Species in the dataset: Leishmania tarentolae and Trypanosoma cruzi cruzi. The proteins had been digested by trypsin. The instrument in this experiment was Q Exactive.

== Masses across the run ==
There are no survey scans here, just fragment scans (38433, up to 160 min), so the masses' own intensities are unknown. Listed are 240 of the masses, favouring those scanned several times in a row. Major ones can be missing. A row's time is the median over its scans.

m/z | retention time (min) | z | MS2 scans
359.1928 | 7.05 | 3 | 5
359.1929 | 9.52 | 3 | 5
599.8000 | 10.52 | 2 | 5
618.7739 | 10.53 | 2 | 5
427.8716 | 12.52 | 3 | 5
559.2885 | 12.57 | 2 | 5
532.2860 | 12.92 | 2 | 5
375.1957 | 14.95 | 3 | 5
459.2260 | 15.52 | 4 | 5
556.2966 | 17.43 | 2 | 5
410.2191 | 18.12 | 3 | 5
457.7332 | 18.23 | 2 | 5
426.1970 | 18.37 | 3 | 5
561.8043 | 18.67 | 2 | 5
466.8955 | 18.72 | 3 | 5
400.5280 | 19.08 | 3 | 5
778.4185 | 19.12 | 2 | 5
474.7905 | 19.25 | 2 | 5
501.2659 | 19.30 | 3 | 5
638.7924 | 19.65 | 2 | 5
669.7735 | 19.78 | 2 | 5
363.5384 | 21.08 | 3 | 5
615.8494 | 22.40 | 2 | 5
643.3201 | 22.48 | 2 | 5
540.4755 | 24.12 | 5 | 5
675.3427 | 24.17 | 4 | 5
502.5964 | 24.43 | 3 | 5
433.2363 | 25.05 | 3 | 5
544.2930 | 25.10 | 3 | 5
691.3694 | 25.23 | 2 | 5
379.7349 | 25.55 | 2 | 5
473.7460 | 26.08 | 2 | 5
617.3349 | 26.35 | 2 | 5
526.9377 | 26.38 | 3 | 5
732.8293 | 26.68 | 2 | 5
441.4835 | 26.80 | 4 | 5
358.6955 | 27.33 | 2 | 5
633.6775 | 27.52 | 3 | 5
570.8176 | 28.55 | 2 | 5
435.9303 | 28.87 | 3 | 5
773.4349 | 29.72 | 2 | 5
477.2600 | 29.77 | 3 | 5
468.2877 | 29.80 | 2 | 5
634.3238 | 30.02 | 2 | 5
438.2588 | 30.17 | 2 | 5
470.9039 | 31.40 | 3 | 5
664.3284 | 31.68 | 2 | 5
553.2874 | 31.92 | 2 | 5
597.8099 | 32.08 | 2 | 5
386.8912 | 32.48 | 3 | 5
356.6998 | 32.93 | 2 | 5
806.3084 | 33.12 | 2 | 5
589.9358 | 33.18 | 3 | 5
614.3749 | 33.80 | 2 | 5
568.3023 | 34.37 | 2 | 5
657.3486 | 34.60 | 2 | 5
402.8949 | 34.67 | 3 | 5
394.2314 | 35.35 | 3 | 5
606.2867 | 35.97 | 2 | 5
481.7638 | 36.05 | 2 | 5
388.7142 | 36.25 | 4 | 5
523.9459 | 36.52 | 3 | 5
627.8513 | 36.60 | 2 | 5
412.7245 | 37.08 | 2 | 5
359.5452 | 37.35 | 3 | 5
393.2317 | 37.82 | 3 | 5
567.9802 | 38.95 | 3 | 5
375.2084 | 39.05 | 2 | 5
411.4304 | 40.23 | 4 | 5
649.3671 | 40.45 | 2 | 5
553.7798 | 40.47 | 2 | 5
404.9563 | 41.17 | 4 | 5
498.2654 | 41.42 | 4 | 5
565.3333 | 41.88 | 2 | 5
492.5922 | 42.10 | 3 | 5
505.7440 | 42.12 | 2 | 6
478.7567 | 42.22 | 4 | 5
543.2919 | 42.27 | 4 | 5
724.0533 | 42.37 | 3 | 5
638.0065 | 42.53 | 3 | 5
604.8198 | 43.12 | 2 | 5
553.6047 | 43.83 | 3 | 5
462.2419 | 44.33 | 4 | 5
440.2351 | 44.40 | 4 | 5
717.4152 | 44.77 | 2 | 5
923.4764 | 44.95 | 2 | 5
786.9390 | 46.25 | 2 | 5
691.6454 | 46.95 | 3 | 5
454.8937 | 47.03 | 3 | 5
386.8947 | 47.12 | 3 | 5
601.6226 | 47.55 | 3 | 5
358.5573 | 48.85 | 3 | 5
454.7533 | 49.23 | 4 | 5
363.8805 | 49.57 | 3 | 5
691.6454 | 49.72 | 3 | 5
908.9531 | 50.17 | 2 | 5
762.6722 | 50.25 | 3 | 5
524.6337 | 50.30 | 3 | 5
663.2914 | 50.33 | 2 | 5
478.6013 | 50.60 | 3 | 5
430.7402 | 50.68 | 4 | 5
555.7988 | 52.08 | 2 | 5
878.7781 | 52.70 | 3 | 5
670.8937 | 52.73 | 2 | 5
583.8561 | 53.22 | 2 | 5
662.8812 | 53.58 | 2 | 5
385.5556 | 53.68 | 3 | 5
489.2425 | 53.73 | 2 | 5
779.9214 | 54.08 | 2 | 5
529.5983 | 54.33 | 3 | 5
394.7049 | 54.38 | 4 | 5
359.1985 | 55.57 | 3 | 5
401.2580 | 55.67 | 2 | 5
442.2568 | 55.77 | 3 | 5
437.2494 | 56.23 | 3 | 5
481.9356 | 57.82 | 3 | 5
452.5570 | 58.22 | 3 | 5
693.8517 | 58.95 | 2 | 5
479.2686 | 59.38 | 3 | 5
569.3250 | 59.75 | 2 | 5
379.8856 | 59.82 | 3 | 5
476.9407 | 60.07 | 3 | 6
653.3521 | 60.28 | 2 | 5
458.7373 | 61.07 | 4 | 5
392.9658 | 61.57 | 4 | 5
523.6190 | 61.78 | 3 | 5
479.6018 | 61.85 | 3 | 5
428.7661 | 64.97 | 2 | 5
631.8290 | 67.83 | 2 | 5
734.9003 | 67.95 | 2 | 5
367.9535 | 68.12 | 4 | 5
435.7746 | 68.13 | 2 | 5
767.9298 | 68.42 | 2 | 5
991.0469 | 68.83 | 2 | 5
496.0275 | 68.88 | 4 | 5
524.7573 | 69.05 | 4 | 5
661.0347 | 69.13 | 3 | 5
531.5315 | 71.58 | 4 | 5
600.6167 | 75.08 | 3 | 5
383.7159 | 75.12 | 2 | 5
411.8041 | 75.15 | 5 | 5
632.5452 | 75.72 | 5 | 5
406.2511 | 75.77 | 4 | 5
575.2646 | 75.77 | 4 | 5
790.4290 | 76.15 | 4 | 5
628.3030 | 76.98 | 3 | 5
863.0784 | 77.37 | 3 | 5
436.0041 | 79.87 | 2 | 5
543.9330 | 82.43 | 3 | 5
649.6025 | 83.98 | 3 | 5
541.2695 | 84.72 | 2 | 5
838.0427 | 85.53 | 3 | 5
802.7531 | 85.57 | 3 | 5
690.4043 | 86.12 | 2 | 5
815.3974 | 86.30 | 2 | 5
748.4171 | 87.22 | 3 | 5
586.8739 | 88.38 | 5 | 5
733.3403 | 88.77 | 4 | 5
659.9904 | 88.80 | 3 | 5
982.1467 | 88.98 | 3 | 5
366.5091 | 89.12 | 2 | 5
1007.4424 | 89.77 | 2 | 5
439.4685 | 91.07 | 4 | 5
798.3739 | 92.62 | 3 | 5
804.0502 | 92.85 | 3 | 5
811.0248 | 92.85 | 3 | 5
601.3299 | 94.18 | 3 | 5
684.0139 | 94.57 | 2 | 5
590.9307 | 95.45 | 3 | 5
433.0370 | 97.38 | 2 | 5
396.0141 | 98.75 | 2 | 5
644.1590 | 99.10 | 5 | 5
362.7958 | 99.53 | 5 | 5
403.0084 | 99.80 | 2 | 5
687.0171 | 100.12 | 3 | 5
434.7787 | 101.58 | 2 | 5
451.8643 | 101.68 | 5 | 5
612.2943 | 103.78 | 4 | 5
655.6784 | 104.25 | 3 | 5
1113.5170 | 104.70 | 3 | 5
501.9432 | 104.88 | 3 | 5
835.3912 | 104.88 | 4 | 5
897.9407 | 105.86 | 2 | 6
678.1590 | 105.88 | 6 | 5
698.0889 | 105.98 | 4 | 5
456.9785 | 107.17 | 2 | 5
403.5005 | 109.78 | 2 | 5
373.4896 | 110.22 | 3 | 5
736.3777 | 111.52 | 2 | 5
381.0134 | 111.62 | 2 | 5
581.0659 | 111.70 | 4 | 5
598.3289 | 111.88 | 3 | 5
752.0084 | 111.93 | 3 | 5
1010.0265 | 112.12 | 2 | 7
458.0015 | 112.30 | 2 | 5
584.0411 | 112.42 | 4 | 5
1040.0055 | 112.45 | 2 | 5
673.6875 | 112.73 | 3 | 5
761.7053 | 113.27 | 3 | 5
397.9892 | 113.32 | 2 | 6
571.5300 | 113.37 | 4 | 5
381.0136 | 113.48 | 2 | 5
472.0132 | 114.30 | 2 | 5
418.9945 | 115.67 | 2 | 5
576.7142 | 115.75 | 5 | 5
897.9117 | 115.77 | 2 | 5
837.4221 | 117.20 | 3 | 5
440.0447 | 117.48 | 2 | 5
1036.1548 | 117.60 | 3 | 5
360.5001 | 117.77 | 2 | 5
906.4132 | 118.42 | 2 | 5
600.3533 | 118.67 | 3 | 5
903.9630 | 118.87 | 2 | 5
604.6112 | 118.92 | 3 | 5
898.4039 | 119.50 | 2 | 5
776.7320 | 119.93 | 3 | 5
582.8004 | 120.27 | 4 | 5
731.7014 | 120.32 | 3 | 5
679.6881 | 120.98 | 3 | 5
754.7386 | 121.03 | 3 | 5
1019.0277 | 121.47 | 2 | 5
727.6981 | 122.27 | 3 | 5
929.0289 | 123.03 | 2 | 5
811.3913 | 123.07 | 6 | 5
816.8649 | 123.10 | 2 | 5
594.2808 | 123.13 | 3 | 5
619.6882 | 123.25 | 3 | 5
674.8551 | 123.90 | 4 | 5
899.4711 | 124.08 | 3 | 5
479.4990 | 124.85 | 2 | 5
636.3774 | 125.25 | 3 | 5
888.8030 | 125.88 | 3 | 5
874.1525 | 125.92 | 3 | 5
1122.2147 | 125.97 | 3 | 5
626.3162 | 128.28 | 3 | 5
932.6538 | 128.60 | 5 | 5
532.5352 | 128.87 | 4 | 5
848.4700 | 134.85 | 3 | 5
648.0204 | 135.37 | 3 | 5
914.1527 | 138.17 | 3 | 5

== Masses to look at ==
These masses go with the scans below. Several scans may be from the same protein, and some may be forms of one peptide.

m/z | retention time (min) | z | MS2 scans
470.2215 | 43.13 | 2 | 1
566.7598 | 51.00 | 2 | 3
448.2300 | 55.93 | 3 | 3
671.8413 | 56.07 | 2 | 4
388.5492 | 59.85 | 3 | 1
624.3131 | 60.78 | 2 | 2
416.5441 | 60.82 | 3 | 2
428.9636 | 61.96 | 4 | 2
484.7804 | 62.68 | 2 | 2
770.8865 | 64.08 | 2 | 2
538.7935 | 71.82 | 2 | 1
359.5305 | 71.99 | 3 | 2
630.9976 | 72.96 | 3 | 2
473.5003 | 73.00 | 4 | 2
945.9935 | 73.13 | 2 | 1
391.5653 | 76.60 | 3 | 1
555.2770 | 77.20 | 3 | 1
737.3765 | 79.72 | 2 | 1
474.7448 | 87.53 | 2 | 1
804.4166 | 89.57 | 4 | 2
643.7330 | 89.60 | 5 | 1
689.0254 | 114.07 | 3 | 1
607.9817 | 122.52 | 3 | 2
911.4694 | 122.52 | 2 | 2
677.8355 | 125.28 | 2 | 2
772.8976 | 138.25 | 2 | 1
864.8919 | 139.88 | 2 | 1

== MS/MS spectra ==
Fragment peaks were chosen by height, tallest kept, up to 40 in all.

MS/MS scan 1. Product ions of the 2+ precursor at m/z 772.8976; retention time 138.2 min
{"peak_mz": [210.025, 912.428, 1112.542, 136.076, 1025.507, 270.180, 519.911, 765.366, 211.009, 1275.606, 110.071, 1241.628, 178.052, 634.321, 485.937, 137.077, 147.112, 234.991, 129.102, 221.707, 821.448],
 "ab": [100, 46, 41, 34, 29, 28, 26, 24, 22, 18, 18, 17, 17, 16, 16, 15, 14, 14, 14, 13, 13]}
Peptide call: VGLYSIFMGADIMK
Match confidence: firm
Source protein: Putative mitochondrial RNA binding protein (C3747_81g27, A0A2V2WLN7, Trypanosoma cruzi)
Annotated peaks: 912.428 [y8], 1112.542 [y10], 136.076 [immonium Y], 1025.507 [y9], 270.180 [b3], 765.366 [y7], 1275.606 [y11], 634.321 [y6], 147.112 [y1], 129.102 [a2]

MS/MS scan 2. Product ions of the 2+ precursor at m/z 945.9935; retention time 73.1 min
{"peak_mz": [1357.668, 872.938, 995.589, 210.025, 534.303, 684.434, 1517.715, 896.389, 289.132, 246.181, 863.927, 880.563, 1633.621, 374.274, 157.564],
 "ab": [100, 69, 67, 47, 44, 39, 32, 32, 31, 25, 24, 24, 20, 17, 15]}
Peptide call: LSILTRPVDC(cam)SDC(cam)KVK
Match confidence: good
Source protein: Uncharacterized protein (C3747_211g30, A0A2V2VUA8, Trypanosoma cruzi)
Annotated peaks: 1357.668 [b12], 872.938 [b15++], 995.589 [b9], 534.303 [y4], 684.434 [b6], 1517.715 [b13], 896.389 [y7], 289.132 [internal C(cam)K], 246.181 [y2], 863.927 [b15-H2O++], 880.563 [b8], 374.274 [y3]

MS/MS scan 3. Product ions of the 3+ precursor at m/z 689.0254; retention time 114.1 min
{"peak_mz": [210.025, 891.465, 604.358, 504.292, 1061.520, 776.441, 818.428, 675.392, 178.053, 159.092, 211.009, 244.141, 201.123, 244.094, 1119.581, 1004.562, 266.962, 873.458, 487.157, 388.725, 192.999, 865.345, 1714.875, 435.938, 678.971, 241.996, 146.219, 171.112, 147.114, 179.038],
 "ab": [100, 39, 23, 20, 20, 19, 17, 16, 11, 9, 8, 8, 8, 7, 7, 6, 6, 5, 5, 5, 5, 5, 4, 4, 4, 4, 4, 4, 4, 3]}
Peptide call: SRFLWQQDIDTAGFRPK
Match confidence: firm
Source protein: Uncharacterized protein (C3747_211g30, A0A2V2VUA8, Trypanosoma cruzi)
Annotated peaks: 891.465 [y8], 604.358 [y5], 504.292 [b4], 1061.520 [b8], 776.441 [y7], 818.428 [b6], 675.392 [y6], 159.092 [immonium W], 244.141 [b2], 244.094 [internal QD], 1119.581 [y10], 1004.562 [y9], 873.458 [y8-H2O], 388.725 [y7++], 147.114 [y1]

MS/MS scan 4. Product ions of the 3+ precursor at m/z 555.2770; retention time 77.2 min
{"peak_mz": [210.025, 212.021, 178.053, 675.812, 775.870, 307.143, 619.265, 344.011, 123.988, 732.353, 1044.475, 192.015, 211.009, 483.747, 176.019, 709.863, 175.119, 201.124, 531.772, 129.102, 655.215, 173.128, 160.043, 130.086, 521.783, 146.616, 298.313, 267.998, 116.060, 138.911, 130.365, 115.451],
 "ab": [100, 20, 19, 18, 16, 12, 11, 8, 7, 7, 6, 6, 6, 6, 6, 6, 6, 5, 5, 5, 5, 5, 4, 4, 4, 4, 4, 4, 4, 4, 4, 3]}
Peptide call: LSILTRPVDC(cam)SDC(cam)K
Match confidence: good
Source protein: Uncharacterized protein (C3747_211g30, A0A2V2VUA8, Trypanosoma cruzi)
Annotated peaks: 675.812 [y11++], 775.870 [y13++], 307.143 [y2], 619.265 [y10++], 732.353 [y12++], 201.124 [b2], 129.102 [y1-H2O], 173.128 [a2], 130.086 [y1-NH3]

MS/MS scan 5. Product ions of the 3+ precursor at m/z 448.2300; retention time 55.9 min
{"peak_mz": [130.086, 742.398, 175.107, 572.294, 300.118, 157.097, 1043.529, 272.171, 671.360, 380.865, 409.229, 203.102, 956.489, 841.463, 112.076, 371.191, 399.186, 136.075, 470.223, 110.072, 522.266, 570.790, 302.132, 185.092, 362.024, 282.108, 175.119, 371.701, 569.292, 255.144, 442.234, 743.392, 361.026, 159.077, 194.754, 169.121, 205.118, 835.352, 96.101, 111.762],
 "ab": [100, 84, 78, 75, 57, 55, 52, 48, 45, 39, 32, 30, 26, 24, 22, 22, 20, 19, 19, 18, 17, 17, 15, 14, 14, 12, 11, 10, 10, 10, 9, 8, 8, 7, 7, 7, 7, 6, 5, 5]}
Peptide call: TTPSDVAVYHPR
Match confidence: firm
Source protein: Uncharacterized protein (C3747_211g30, A0A2V2VUA8, Trypanosoma cruzi)
Annotated peaks: 742.398 [y6], 175.107 [a2], 572.294 [y4], 300.118 [internal PSD], 1043.529 [y9], 272.171 [y2], 671.360 [y5], 380.865 [y10+++], 409.229 [y3], 203.102 [b2], 956.489 [y8], 841.463 [y7], 399.186 [internal PSDV], 136.075 [immonium Y], 470.223 [internal PSDVA], 110.072 [immonium H], 522.266 [y9++], 570.790 [y10++], 302.132 [internal SDV], 185.092 [b2-H2O], 282.108 [internal PSD-H2O], 175.119 [y1], 371.701 [y6++], 569.292 [internal PSDVAV], 255.144 [y2-NH3], 205.118 [y3++]

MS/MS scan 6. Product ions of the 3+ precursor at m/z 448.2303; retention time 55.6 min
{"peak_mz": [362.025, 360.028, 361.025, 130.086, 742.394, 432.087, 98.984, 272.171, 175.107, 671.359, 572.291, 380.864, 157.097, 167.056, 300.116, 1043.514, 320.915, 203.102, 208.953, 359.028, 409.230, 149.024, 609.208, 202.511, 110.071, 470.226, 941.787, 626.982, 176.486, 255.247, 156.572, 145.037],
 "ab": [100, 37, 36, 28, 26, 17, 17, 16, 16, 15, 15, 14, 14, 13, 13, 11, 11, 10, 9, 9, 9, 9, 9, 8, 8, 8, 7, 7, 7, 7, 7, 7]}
Same precursor as scan 5 and at about the same time. Recurring here: that scan's b2, y2, y3, y4, y5, y6, y9 and y10+++.
Peptide call: TTPSDVAVYHPR
Match confidence: firm
Source protein: Uncharacterized protein (C3747_211g30, A0A2V2VUA8, Trypanosoma cruzi)
Annotated peaks: 742.394 [y6], 272.171 [y2], 175.107 [a2], 671.359 [y5], 572.291 [y4], 380.864 [y10+++], 300.116 [internal PSD], 1043.514 [y9], 203.102 [b2], 409.230 [y3], 110.071 [immonium H], 470.226 [internal PSDVA]

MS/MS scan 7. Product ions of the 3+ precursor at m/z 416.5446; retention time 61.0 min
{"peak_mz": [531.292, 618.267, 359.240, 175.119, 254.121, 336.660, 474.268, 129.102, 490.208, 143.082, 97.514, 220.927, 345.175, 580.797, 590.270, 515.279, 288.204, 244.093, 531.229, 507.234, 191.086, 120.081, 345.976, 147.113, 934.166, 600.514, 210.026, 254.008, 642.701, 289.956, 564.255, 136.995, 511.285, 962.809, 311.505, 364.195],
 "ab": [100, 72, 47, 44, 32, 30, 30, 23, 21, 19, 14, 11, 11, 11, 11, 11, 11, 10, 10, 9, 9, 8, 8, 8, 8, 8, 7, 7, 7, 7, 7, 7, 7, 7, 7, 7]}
Peptide call: SMRDQVGDAIR
Match confidence: firm
Source protein: Putative mitochondrial RNA binding protein (C3747_81g27, A0A2V2WLN7, Trypanosoma cruzi)
Annotated peaks: 531.292 [y5], 618.267 [b5], 359.240 [y3], 175.119 [y1], 474.268 [y4], 490.208 [b4], 580.797 [y10++], 590.270 [a5], 515.279 [y9++], 288.204 [y2], 244.093 [internal DQ], 191.086 [a2]

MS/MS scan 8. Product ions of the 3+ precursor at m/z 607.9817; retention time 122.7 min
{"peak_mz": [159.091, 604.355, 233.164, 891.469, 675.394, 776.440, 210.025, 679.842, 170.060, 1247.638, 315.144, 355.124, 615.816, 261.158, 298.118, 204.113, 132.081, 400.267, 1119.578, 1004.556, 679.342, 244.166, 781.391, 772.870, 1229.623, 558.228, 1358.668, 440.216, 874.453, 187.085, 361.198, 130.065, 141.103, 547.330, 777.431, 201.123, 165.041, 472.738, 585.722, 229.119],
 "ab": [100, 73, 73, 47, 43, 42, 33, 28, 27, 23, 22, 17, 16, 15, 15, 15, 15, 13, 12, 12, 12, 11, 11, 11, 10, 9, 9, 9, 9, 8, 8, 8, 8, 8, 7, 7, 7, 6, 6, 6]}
Compared with scan 3, the neutral mass is about 243.13 Da lighter. Recurring here: scan 3's y5, y6, y7, y8, y9 and y10. Moved by the same mass: that scan's b4 to 261.158 (b2 here).
Peptide call: FLWQQDIDTAGFRPK
Match confidence: firm
Source protein: Uncharacterized protein (C3747_211g30, A0A2V2VUA8, Trypanosoma cruzi)
Annotated peaks: 159.091 [immonium W], 604.355 [y5], 233.164 [a2], 891.469 [y8], 675.394 [y6], 776.440 [y7], 679.842 [y12-NH3++], 1247.638 [y11], 315.144 [internal WQ], 615.816 [y11-NH3++], 261.158 [b2], 400.267 [y3], 1119.578 [y10], 1004.556 [y9], 679.342 [y12-H2O++], 244.166 [y2], 781.391 [y13++], 772.870 [y13-NH3++], 1229.623 [y11-H2O], 558.228 [internal WQQD], 1358.668 [y12-NH3], 361.198 [internal GFR], 547.330 [y4], 201.123 [internal DI-CO], 229.119 [internal DI]

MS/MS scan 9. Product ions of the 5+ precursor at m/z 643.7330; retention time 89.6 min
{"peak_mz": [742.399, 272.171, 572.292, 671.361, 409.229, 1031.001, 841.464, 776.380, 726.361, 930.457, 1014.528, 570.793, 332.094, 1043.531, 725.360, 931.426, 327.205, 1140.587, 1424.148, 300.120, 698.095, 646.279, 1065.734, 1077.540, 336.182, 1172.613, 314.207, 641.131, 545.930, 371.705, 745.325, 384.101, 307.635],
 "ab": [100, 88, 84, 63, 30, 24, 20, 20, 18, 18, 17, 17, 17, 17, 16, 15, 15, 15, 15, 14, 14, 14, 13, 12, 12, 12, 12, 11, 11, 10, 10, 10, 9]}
Against scan 6, this peptide measures about 1871.96 Da heavier. Shared peaks include scan 6's y2, y3, y4, y5, y6 and y9.
Peptide call: LSILTRPVDC(cam)SDC(cam)KVKTTPSDVAVYHPR
Match confidence: good
Source protein: Uncharacterized protein (C3747_211g30, A0A2V2VUA8, Trypanosoma cruzi)
Annotated peaks: 742.399 [y6], 272.171 [y2], 572.292 [y4], 671.361 [y5], 409.229 [y3], 841.464 [y7], 570.793 [y10++], 1043.531 [y9], 1140.587 [y10], 300.120 [internal PSD], 336.182 [y5++], 314.207 [b3], 371.705 [y6++]

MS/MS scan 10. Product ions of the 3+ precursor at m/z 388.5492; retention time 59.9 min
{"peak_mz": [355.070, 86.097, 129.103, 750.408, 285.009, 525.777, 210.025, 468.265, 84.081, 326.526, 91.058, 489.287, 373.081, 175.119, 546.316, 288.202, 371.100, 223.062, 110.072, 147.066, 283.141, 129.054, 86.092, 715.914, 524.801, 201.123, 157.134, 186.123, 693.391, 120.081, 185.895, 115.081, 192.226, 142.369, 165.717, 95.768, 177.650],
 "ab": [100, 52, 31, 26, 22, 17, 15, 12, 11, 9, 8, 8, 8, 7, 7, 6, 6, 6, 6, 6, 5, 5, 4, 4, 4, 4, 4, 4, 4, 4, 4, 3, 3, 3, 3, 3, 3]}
Peptide call: LDGKGFGWKR
Match confidence: firm
Source protein: Uncharacterized protein (C3747_211g30, A0A2V2VUA8, Trypanosoma cruzi)
Annotated peaks: 86.097 [immonium L/I], 750.408 [y6], 525.777 [y9++], 468.265 [y8++], 84.081 [immonium K-NH3], 489.287 [y3], 175.119 [y1], 546.316 [y4], 201.123 [a2], 693.391 [y5], 120.081 [immonium F]

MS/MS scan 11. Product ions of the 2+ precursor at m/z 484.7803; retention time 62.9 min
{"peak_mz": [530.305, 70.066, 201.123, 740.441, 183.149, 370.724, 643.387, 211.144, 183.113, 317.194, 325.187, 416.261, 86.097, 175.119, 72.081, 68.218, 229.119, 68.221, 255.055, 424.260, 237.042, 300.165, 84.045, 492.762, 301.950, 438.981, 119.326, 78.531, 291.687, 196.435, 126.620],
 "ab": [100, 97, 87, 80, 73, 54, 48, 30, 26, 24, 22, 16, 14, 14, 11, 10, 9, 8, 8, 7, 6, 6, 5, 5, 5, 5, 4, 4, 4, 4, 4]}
Peptide call: EVPLNVAAR
Match confidence: firm
Source protein: Putative mitochondrial RNA binding protein (C3747_81g27, A0A2V2WLN7, Trypanosoma cruzi)
Annotated peaks: 530.305 [y5], 70.066 [immonium P], 201.123 [a2], 740.441 [y7], 183.149 [internal PL-CO], 370.724 [y7++], 643.387 [y6], 211.144 [internal PL], 317.194 [y3], 325.187 [internal PLN], 416.261 [y4], 86.097 [immonium L/I], 175.119 [y1], 72.081 [immonium V], 229.119 [b2], 300.165 [y3-NH3], 84.045 [immonium E-H2O]

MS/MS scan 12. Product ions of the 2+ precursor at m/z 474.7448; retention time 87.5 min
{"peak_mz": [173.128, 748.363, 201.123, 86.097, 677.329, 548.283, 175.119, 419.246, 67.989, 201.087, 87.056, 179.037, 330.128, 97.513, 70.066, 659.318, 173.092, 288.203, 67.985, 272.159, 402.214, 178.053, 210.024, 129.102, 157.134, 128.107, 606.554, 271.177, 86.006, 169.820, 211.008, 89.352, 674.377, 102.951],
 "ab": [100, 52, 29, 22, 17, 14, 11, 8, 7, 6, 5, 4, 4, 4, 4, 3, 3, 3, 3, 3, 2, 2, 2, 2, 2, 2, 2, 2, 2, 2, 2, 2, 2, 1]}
Peptide call: SLAEEMLR
Match confidence: firm
Source protein: Putative mitochondrial RNA binding protein (C3747_81g27, A0A2V2WLN7, Trypanosoma cruzi)
Annotated peaks: 173.128 [a2], 748.363 [y6], 201.123 [b2], 86.097 [immonium L/I], 677.329 [y5], 548.283 [y4], 175.119 [y1], 419.246 [y3], 201.087 [internal AE], 330.128 [internal AEE], 659.318 [y5-H2O], 173.092 [internal AE-CO], 288.203 [y2], 272.159 [b3], 402.214 [y3-NH3], 271.177 [y2-NH3]

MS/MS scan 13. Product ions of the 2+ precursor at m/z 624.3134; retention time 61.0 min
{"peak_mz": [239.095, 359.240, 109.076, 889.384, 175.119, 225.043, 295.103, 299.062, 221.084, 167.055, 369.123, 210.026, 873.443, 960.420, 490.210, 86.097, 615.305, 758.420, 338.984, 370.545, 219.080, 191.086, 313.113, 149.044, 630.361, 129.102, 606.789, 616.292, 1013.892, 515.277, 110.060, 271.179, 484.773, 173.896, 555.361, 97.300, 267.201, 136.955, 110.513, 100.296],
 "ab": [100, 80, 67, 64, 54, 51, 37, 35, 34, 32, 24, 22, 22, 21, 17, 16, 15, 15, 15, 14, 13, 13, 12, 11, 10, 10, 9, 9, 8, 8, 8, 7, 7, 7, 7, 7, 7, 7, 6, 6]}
Same neutral mass as scan 7, at another charge and at about the same time. Shared peaks include that scan's b4, y1, y3 and y9++.
Peptide call: SMRDQVGDAIR
Match confidence: firm
Source protein: Putative mitochondrial RNA binding protein (C3747_81g27, A0A2V2WLN7, Trypanosoma cruzi)
Annotated peaks: 359.240 [y3], 889.384 [b8], 175.119 [y1], 873.443 [y8], 960.420 [b9], 490.210 [b4], 86.097 [immonium L/I], 615.305 [prec-H2O++], 758.420 [y7], 219.080 [b2], 191.086 [a2], 630.361 [y6], 515.277 [y9++], 271.179 [y2-NH3]

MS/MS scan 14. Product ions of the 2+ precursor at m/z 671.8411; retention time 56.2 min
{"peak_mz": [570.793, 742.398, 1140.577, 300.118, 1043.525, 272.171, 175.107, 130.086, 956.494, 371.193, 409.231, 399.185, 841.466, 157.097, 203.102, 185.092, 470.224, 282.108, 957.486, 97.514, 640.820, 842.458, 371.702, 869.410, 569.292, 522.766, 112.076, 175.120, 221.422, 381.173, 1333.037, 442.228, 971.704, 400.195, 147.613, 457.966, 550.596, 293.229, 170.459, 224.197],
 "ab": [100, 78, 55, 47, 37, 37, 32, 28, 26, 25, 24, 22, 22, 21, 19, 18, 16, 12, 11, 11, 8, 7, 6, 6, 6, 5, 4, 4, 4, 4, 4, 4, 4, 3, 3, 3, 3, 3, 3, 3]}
The same neutral mass as scan 5, in a different charge state and at about the same time. Recurring here: that scan's y2, y3, y6, y6++, y7, y8, y9 and y10++.
Peptide call: TTPSDVAVYHPR
Match confidence: firm
Source protein: Uncharacterized protein (C3747_211g30, A0A2V2VUA8, Trypanosoma cruzi)
Annotated peaks: 570.793 [y10++], 742.398 [y6], 1140.577 [y10], 300.118 [internal PSD], 1043.525 [y9], 272.171 [y2], 175.107 [a2], 956.494 [y8], 409.231 [y3], 399.185 [internal PSDV], 841.466 [y7], 203.102 [b2], 185.092 [b2-H2O], 470.224 [internal PSDVA], 282.108 [internal PSD-H2O], 371.702 [y6++], 569.292 [internal PSDVAV], 175.120 [y1], 400.195 [internal VYH]

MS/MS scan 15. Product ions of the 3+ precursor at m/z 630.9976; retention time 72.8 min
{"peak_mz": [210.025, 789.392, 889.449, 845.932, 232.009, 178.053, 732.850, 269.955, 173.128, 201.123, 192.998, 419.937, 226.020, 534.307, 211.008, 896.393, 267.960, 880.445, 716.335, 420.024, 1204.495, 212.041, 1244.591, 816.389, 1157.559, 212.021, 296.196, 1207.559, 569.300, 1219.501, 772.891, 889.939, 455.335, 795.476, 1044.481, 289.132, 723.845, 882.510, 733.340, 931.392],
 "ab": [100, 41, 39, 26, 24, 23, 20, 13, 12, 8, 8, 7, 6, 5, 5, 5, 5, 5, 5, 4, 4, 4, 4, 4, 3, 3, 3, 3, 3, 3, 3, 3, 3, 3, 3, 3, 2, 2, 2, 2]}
Relative to scan 4, this peptide measures about 227.16 Da heavier. Shared peaks include scan 4's b2. Moved by the same mass, divided by the ion's charge: scan 4's y2 to 534.307 (y4 here), y10++ to 732.850 (y12++ here), y11++ to 789.392 (y13++ here), y12++ to 845.932 (y14++ here), y13++ to 889.449 (y15++ here).
Peptide call: LSILTRPVDC(cam)SDC(cam)KVK
Match confidence: good
Source protein: Uncharacterized protein (C3747_211g30, A0A2V2VUA8, Trypanosoma cruzi)
Annotated peaks: 789.392 [y13++], 889.449 [y15++], 845.932 [y14++], 732.850 [y12++], 173.128 [a2], 201.123 [b2], 534.307 [y4], 896.393 [y7], 880.445 [y15-H2O++], 296.196 [b3-H2O], 289.132 [internal C(cam)K], 723.845 [y12-H2O++]

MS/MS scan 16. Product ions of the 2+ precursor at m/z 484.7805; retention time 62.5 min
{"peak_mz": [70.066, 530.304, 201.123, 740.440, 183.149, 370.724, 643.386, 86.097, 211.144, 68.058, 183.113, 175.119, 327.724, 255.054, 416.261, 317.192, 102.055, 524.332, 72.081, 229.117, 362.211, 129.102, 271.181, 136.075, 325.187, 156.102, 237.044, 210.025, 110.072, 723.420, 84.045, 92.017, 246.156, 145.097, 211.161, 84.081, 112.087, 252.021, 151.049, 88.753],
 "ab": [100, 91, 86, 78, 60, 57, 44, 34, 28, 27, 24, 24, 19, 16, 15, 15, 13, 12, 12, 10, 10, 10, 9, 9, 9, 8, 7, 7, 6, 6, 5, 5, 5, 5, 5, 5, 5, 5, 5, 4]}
Same precursor as scan 11 and at about the same time. Recurring here: scan 11's b2, y1, y3, y4, y5, y6, y7 and y7++.
Peptide call: EVPLNVAAR
Match confidence: firm
Source protein: Putative mitochondrial RNA binding protein (C3747_81g27, A0A2V2WLN7, Trypanosoma cruzi)
Annotated peaks: 70.066 [immonium P], 530.304 [y5], 201.123 [a2], 740.440 [y7], 183.149 [internal PL-CO], 370.724 [y7++], 643.386 [y6], 86.097 [immonium L/I], 211.144 [internal PL], 175.119 [y1], 416.261 [y4], 317.192 [y3], 102.055 [a1], 72.081 [immonium V], 229.117 [b2], 362.211 [y7-NH3++], 325.187 [internal PLN], 723.420 [y7-NH3], 84.045 [immonium E-H2O], 246.156 [y2], 112.087 [immonium R-NH3]

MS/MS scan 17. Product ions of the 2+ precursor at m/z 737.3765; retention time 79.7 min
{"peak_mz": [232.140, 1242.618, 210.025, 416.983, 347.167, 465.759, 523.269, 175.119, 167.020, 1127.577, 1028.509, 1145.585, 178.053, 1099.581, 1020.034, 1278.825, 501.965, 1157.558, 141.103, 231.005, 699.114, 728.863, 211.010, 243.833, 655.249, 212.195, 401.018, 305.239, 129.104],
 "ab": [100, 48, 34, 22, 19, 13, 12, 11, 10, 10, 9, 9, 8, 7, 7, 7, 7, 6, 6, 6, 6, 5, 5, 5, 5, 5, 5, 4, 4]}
Peptide call: LWEDRNTLVN(deam)GR
Match confidence: firm
Source protein: Putative mitochondrial RNA binding protein (C3747_81g27, A0A2V2WLN7, Trypanosoma cruzi)
Annotated peaks: 232.140 [y2], 1242.618 [b10], 347.167 [y3], 465.759 [y8++], 523.269 [y9++], 175.119 [y1], 1127.577 [b9], 1028.509 [b8], 1099.581 [a9], 1157.558 [y10-NH3], 728.863 [prec-NH3++]

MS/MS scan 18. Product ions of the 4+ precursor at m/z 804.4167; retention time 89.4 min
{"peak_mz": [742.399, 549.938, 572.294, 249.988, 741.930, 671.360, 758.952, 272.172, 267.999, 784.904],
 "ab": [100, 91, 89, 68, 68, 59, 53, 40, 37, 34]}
The same neutral mass as scan 9, in a different charge state and at about the same time. Recurring here: that scan's y2, y4, y5 and y6.
Peptide call: LSILTRPVDC(cam)SDC(cam)KVKTTPSDVAVYHPR
Match confidence: tentative
Source protein: Uncharacterized protein (C3747_211g30, A0A2V2VUA8, Trypanosoma cruzi), if the peptide is right
Annotated peaks: 742.399 [y6], 572.294 [y4], 671.360 [y5], 272.172 [y2]

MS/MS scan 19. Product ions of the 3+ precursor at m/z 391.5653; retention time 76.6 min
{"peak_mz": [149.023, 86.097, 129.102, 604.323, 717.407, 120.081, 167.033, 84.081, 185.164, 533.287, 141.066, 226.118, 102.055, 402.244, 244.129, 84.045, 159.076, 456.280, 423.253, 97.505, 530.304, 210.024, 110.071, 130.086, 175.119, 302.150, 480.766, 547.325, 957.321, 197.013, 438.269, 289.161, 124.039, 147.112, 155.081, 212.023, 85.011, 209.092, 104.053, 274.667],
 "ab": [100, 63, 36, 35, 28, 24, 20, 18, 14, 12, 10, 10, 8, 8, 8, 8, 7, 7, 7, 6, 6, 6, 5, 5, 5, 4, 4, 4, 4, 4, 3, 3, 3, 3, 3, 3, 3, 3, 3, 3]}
Peptide call: IVDKLAMLNR
Match confidence: firm
Source protein: Putative mitochondrial RNA binding protein (C3747_81g27, A0A2V2WLN7, Trypanosoma cruzi)
Annotated peaks: 86.097 [immonium L/I], 604.323 [y5], 717.407 [y6], 84.081 [immonium K-NH3], 185.164 [a2], 533.287 [y4], 402.244 [y3], 456.280 [b4], 423.253 [y7++], 530.304 [y9++], 175.119 [y1], 480.766 [y8++], 438.269 [b4-H2O], 289.161 [y2], 104.053 [immonium M]

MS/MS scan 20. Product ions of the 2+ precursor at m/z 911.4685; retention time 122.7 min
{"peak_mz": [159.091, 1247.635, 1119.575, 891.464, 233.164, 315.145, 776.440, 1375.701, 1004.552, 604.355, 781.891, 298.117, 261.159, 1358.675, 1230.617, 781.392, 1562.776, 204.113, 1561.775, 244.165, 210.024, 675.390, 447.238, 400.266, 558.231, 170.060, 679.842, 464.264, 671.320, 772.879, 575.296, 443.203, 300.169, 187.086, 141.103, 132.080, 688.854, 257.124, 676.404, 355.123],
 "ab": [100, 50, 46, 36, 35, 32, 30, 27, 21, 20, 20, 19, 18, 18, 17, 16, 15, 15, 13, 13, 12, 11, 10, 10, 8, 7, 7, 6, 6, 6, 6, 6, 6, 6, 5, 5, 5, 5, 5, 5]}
The same neutral mass as scan 8, in a different charge state and at about the same time. Shared peaks include scan 8's y5, y6, y7, y8, y9, y10, y11 and y13++.
Peptide call: FLWQQDIDTAGFRPK
Match confidence: firm
Source protein: Uncharacterized protein (C3747_211g30, A0A2V2VUA8, Trypanosoma cruzi)
Annotated peaks: 159.091 [immonium W], 1247.635 [y11], 1119.575 [y10], 891.464 [y8], 233.164 [a2], 315.145 [internal WQ], 776.440 [y7], 1375.701 [y12], 1004.552 [y9], 604.355 [y5], 781.891 [y13++ isotope], 261.159 [b2], 1358.675 [y12-NH3], 1230.617 [y11-NH3], 781.392 [y13++], 1562.776 [y13 isotope], 1561.775 [y13], 244.165 [y2], 675.390 [y6], 447.238 [b3], 400.266 [y3], 558.231 [internal WQQD], 679.842 [y12-NH3++], 772.879 [y13-NH3++], 575.296 [b4], 443.203 [internal WQQ], 300.169 [internal LW], 257.124 [internal QQ]

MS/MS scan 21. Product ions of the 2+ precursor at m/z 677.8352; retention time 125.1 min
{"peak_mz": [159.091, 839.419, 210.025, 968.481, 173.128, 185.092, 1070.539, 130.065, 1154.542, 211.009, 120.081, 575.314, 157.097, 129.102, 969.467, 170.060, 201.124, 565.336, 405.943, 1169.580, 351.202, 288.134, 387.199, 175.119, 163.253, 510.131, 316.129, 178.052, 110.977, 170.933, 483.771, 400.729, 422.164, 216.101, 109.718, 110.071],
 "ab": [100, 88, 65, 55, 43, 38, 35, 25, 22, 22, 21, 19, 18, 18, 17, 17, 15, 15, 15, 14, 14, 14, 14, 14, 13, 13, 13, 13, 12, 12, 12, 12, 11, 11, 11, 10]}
Peptide call: SLWEYTSELAR
Match confidence: firm
Source protein: Putative mitochondrial RNA binding protein (C3747_81g27, A0A2V2WLN7, Trypanosoma cruzi)
Annotated peaks: 159.091 [immonium W], 839.419 [y7], 968.481 [y8], 173.128 [a2], 1154.542 [y9], 575.314 [y5], 201.124 [b2], 288.134 [internal WE-CO], 387.199 [b3], 175.119 [y1], 316.129 [internal WE]

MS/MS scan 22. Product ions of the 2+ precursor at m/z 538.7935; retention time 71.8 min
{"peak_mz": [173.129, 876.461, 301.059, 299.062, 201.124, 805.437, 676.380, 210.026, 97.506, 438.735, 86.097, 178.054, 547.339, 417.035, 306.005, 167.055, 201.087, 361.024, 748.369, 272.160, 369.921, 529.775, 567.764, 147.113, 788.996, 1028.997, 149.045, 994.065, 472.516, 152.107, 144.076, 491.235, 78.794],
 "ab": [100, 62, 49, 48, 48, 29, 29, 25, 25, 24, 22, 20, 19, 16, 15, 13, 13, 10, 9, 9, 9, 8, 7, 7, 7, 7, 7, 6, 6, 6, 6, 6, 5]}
Relative to scan 12, this peptide measures about 128.10 Da heavier. The peaks in common include scan 12's b2 and b3. Shifted by that mass: scan 12's y3 to 547.339 (y4 here), y4 to 676.380 (y5 here), y6 to 876.461 (y7 here).
Peptide call: SLAEEMLRK
Match confidence: firm
Source protein: Putative mitochondrial RNA binding protein (C3747_81g27, A0A2V2WLN7, Trypanosoma cruzi)
Annotated peaks: 173.129 [a2], 876.461 [y7], 201.124 [b2], 676.380 [y5], 438.735 [y7++], 86.097 [immonium L/I], 547.339 [y4], 201.087 [internal AE], 272.160 [b3], 147.113 [y1]

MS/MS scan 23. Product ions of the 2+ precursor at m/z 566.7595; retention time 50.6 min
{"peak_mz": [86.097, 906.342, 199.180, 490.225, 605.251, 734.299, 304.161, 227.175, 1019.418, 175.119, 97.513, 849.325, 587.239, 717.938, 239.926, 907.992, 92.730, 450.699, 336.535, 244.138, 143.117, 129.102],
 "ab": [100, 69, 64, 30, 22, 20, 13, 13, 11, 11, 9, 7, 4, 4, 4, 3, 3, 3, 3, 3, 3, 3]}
Peptide call: LLNEDEEDR
Match confidence: tentative
Source protein: Trypanosoma Tc-38 (p38) protein domain-containing protein (C3747_234g49, A0A2V2VP44, Trypanosoma cruzi), if the peptide is right
Annotated peaks: 86.097 [immonium L/I], 906.342 [y7], 199.180 [a2], 227.175 [b2], 1019.418 [y8], 175.119 [y1]

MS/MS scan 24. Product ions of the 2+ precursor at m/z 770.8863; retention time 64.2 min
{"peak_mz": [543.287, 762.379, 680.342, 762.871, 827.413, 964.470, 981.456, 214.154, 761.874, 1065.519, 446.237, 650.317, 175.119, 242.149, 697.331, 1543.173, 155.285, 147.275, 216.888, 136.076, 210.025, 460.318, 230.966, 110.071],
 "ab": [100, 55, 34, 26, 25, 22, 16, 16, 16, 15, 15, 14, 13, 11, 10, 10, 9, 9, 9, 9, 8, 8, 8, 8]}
Peptide call: QLYATHFHPPSSR
Match confidence: firm
Source protein: Uncharacterized protein (C3747_211g30, A0A2V2VUA8, Trypanosoma cruzi)
Annotated peaks: 543.287 [y5], 762.379 [prec-NH3++], 680.342 [y6], 827.413 [y7], 964.470 [y8], 981.456 [b8-NH3], 214.154 [a2], 761.874 [prec-H2O++], 1065.519 [y9], 446.237 [y4], 650.317 [y11++], 175.119 [y1], 242.149 [b2], 697.331 [b6-NH3], 136.076 [immonium Y], 110.071 [immonium H]

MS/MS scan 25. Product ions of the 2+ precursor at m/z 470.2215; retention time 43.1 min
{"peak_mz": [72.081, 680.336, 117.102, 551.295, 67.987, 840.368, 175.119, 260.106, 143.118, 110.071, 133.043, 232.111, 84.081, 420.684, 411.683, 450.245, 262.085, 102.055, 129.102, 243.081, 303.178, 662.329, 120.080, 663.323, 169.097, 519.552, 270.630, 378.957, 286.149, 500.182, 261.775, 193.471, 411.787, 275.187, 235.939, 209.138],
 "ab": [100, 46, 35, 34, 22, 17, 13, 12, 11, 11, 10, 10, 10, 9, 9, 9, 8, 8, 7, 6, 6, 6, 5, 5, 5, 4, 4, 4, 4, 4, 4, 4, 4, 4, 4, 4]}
Peptide call: VC(cam)ETFQR
Match confidence: firm
Source protein: Putative mitochondrial RNA binding protein (C3747_81g27, A0A2V2WLN7, Trypanosoma cruzi)
Annotated peaks: 72.081 [immonium V], 680.336 [y5], 551.295 [y4], 840.368 [y6], 175.119 [y1], 260.106 [b2], 133.043 [immonium C(cam)], 232.111 [a2], 420.684 [y6++], 411.683 [y6-H2O++], 450.245 [y3], 102.055 [immonium E], 303.178 [y2], 662.329 [y5-H2O], 120.080 [immonium F], 286.149 [y2-NH3]

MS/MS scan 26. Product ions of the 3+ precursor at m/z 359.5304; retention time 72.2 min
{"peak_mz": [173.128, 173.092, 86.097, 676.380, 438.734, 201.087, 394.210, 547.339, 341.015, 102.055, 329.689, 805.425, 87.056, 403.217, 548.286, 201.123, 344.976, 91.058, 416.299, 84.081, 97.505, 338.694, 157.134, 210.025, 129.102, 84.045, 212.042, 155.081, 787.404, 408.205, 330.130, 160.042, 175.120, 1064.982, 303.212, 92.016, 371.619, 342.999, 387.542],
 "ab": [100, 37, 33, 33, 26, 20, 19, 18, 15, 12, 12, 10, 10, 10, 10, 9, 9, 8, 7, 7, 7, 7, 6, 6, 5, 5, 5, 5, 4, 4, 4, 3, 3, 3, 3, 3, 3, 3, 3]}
The same neutral mass as scan 22, at another charge and at about the same time. The peaks in common include that scan's b2, y4, y5 and y7++.
Peptide call: SLAEEMLRK
Match confidence: firm
Source protein: Putative mitochondrial RNA binding protein (C3747_81g27, A0A2V2WLN7, Trypanosoma cruzi)
Annotated peaks: 173.128 [a2], 173.092 [internal AE-CO], 86.097 [immonium L/I], 676.380 [y5], 438.734 [y7++], 201.087 [internal AE], 394.210 [y6-H2O++], 547.339 [y4], 102.055 [immonium E], 329.689 [y5-H2O++], 805.425 [y6], 403.217 [y6++], 201.123 [b2], 416.299 [y3], 84.081 [immonium K-NH3], 338.694 [y5++], 129.102 [y1-H2O], 84.045 [immonium E-H2O], 330.130 [internal AEE], 303.212 [y2]

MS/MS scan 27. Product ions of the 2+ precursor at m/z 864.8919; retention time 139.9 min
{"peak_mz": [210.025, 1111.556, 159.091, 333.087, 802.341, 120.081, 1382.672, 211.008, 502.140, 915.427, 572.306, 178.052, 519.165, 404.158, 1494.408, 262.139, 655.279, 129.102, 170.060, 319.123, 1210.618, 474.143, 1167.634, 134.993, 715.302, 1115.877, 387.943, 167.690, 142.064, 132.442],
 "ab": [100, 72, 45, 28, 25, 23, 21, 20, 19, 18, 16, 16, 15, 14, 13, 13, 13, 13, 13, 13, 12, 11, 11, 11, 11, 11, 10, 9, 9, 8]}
Peptide call: WC(cam)GDVPVIFDFMDK
Match confidence: firm
Source protein: Putative mitochondrial RNA binding protein (C3747_81g27, A0A2V2WLN7, Trypanosoma cruzi)
Annotated peaks: 1111.556 [y9], 159.091 [immonium W], 333.087 [internal C(cam)GD], 802.341 [y6], 120.081 [immonium F], 1382.672 [y12], 915.427 [y7], 572.306 [internal PVIFD], 519.165 [b4], 262.139 [y2], 655.279 [y5], 129.102 [y1-H2O], 319.123 [a2], 1210.618 [y10]

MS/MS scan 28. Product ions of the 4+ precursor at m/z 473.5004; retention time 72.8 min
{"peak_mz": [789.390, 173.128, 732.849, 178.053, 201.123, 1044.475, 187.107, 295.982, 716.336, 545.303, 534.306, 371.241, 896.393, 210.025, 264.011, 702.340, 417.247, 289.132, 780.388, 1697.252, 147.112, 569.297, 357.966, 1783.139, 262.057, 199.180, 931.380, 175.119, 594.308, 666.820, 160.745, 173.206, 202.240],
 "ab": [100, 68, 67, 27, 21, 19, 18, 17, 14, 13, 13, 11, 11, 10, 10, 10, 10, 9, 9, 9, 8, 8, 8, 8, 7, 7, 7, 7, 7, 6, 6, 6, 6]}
Same neutral mass as scan 15, in a different charge state and at about the same time. The peaks in common include scan 15's b2, y4, y7, y12++ and y13++.
Peptide call: LSILTRPVDC(cam)SDC(cam)KVK
Match confidence: good
Source protein: Uncharacterized protein (C3747_211g30, A0A2V2VUA8, Trypanosoma cruzi)
Annotated peaks: 789.390 [y13++], 173.128 [a2], 732.849 [y12++], 201.123 [b2], 534.306 [y4], 371.241 [internal LTR], 896.393 [y7], 289.132 [internal C(cam)K], 780.388 [y13-H2O++], 147.112 [y1]

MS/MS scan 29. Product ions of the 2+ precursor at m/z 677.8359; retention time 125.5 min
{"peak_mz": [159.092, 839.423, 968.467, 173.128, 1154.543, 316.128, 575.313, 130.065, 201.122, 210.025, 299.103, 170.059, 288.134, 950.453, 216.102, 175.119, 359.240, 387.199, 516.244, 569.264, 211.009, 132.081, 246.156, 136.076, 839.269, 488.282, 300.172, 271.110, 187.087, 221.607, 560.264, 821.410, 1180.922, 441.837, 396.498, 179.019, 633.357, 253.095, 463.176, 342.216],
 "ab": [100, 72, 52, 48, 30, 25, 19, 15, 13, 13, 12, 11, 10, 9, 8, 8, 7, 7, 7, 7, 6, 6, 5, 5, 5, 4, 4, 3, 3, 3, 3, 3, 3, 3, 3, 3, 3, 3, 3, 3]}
The same precursor as scan 21 and at about the same time. The peaks in common include scan 21's b2, b3, y1, y5, y7, y8 and y9.
Peptide call: SLWEYTSELAR
Match confidence: firm
Source protein: Putative mitochondrial RNA binding protein (C3747_81g27, A0A2V2WLN7, Trypanosoma cruzi)
Annotated peaks: 159.092 [immonium W], 839.423 [y7], 968.467 [y8], 173.128 [a2], 1154.543 [y9], 316.128 [internal WE], 575.313 [y5], 201.122 [b2], 288.134 [internal WE-CO], 950.453 [y8-H2O], 175.119 [y1], 359.240 [y3], 387.199 [b3], 516.244 [b4], 569.264 [y9-NH3++], 246.156 [y2], 136.076 [immonium Y], 488.282 [y4], 300.172 [internal LW], 821.410 [y7-H2O], 342.216 [y3-NH3]

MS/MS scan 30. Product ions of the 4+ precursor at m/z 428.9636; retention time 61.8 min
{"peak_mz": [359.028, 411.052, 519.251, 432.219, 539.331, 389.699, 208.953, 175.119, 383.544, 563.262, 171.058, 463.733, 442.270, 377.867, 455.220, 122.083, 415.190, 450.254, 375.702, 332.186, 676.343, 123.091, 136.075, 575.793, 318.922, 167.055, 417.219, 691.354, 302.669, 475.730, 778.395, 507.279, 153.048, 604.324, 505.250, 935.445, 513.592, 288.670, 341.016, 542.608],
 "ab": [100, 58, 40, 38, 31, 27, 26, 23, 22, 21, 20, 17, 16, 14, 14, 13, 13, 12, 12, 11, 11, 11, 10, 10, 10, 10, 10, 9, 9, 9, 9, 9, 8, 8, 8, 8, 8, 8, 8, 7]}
Peptide call: SSGVRGPHMQLMQER
Match confidence: firm
Source protein: Uncharacterized protein (C3747_211g30, A0A2V2VUA8, Trypanosoma cruzi)
Annotated peaks: 519.251 [b10++], 432.219 [y3], 389.699 [b8++], 175.119 [y1], 563.262 [y4], 455.220 [b9++], 415.190 [y3-NH3], 676.343 [y5], 575.793 [b11++], 778.395 [b8], 935.445 [y7], 513.592 [y13+++], 542.608 [y14+++]

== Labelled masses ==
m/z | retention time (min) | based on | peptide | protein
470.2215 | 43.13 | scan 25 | VC(cam)ETFQR | Putative mitochondrial RNA binding protein (A0A2V2WLN7)
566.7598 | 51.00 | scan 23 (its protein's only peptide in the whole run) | LLNEDEEDR (uncertain) | Trypanosoma Tc-38 (p38) protein domain-containing protein (A0A2V2VP44), if the peptide is right (rests on one peptide)
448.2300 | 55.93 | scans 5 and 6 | TTPSDVAVYHPR | Uncharacterized protein (A0A2V2VUA8)
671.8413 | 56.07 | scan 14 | TTPSDVAVYHPR | Uncharacterized protein (A0A2V2VUA8)
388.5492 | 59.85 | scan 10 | LDGKGFGWKR | Uncharacterized protein (A0A2V2VUA8)
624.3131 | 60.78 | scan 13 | SMRDQVGDAIR | Putative mitochondrial RNA binding protein (A0A2V2WLN7)
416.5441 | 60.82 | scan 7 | SMRDQVGDAIR | Putative mitochondrial RNA binding protein (A0A2V2WLN7)
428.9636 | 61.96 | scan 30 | SSGVRGPHMQLMQER | Uncharacterized protein (A0A2V2VUA8)
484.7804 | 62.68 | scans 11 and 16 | EVPLNVAAR | Putative mitochondrial RNA binding protein (A0A2V2WLN7)
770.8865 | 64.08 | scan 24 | QLYATHFHPPSSR | Uncharacterized protein (A0A2V2VUA8)
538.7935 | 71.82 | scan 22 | SLAEEMLRK | Putative mitochondrial RNA binding protein (A0A2V2WLN7)
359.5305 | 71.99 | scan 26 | SLAEEMLRK | Putative mitochondrial RNA binding protein (A0A2V2WLN7)
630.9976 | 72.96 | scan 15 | LSILTRPVDC(cam)SDC(cam)KVK | Uncharacterized protein (A0A2V2VUA8)
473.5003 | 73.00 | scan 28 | LSILTRPVDC(cam)SDC(cam)KVK | Uncharacterized protein (A0A2V2VUA8)
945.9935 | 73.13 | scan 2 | LSILTRPVDC(cam)SDC(cam)KVK | Uncharacterized protein (A0A2V2VUA8)
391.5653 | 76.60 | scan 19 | IVDKLAMLNR | Putative mitochondrial RNA binding protein (A0A2V2WLN7)
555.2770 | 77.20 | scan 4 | LSILTRPVDC(cam)SDC(cam)K | Uncharacterized protein (A0A2V2VUA8)
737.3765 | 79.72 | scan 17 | LWEDRNTLVN(deam)GR | Putative mitochondrial RNA binding protein (A0A2V2WLN7)
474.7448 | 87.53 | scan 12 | SLAEEMLR | Putative mitochondrial RNA binding protein (A0A2V2WLN7)
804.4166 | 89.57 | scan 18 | LSILTRPVDC(cam)SDC(cam)KVKTTPSDVAVYHPR (uncertain) | Uncharacterized protein (A0A2V2VUA8), if the peptide is right
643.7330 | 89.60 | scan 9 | LSILTRPVDC(cam)SDC(cam)KVKTTPSDVAVYHPR | Uncharacterized protein (A0A2V2VUA8)
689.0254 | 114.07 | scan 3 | SRFLWQQDIDTAGFRPK | Uncharacterized protein (A0A2V2VUA8)
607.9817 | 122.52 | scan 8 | FLWQQDIDTAGFRPK | Uncharacterized protein (A0A2V2VUA8)
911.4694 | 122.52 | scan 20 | FLWQQDIDTAGFRPK | Uncharacterized protein (A0A2V2VUA8)
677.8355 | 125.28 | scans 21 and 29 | SLWEYTSELAR | Putative mitochondrial RNA binding protein (A0A2V2WLN7)
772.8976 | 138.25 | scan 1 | VGLYSIFMGADIMK | Putative mitochondrial RNA binding protein (A0A2V2WLN7)
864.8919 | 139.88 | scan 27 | WC(cam)GDVPVIFDFMDK | Putative mitochondrial RNA binding protein (A0A2V2WLN7)

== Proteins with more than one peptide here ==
- Scans 1, 7, 11, 12, 13, 16, 17, 19, 21, 22, 25, 26, 27 and 29: 10 peptides of Putative mitochondrial RNA binding protein (C3747_81g27, A0A2V2WLN7, Trypanosoma cruzi). These scans cover residues 177-185, 289-309, 355-368, 604-615, 689-709, 799-809 and 818-826 of its 829 residues.
- Scans 2, 3, 4, 5, 6, 8, 9, 10, 14, 15, 20, 24, 28 and 30: 9 peptides of Uncharacterized protein (C3747_211g30, A0A2V2VUA8, Trypanosoma cruzi). These scans cover residues 139-179, 200-224 and 226-242 of its 245 residues. Scan 18 may belong here too.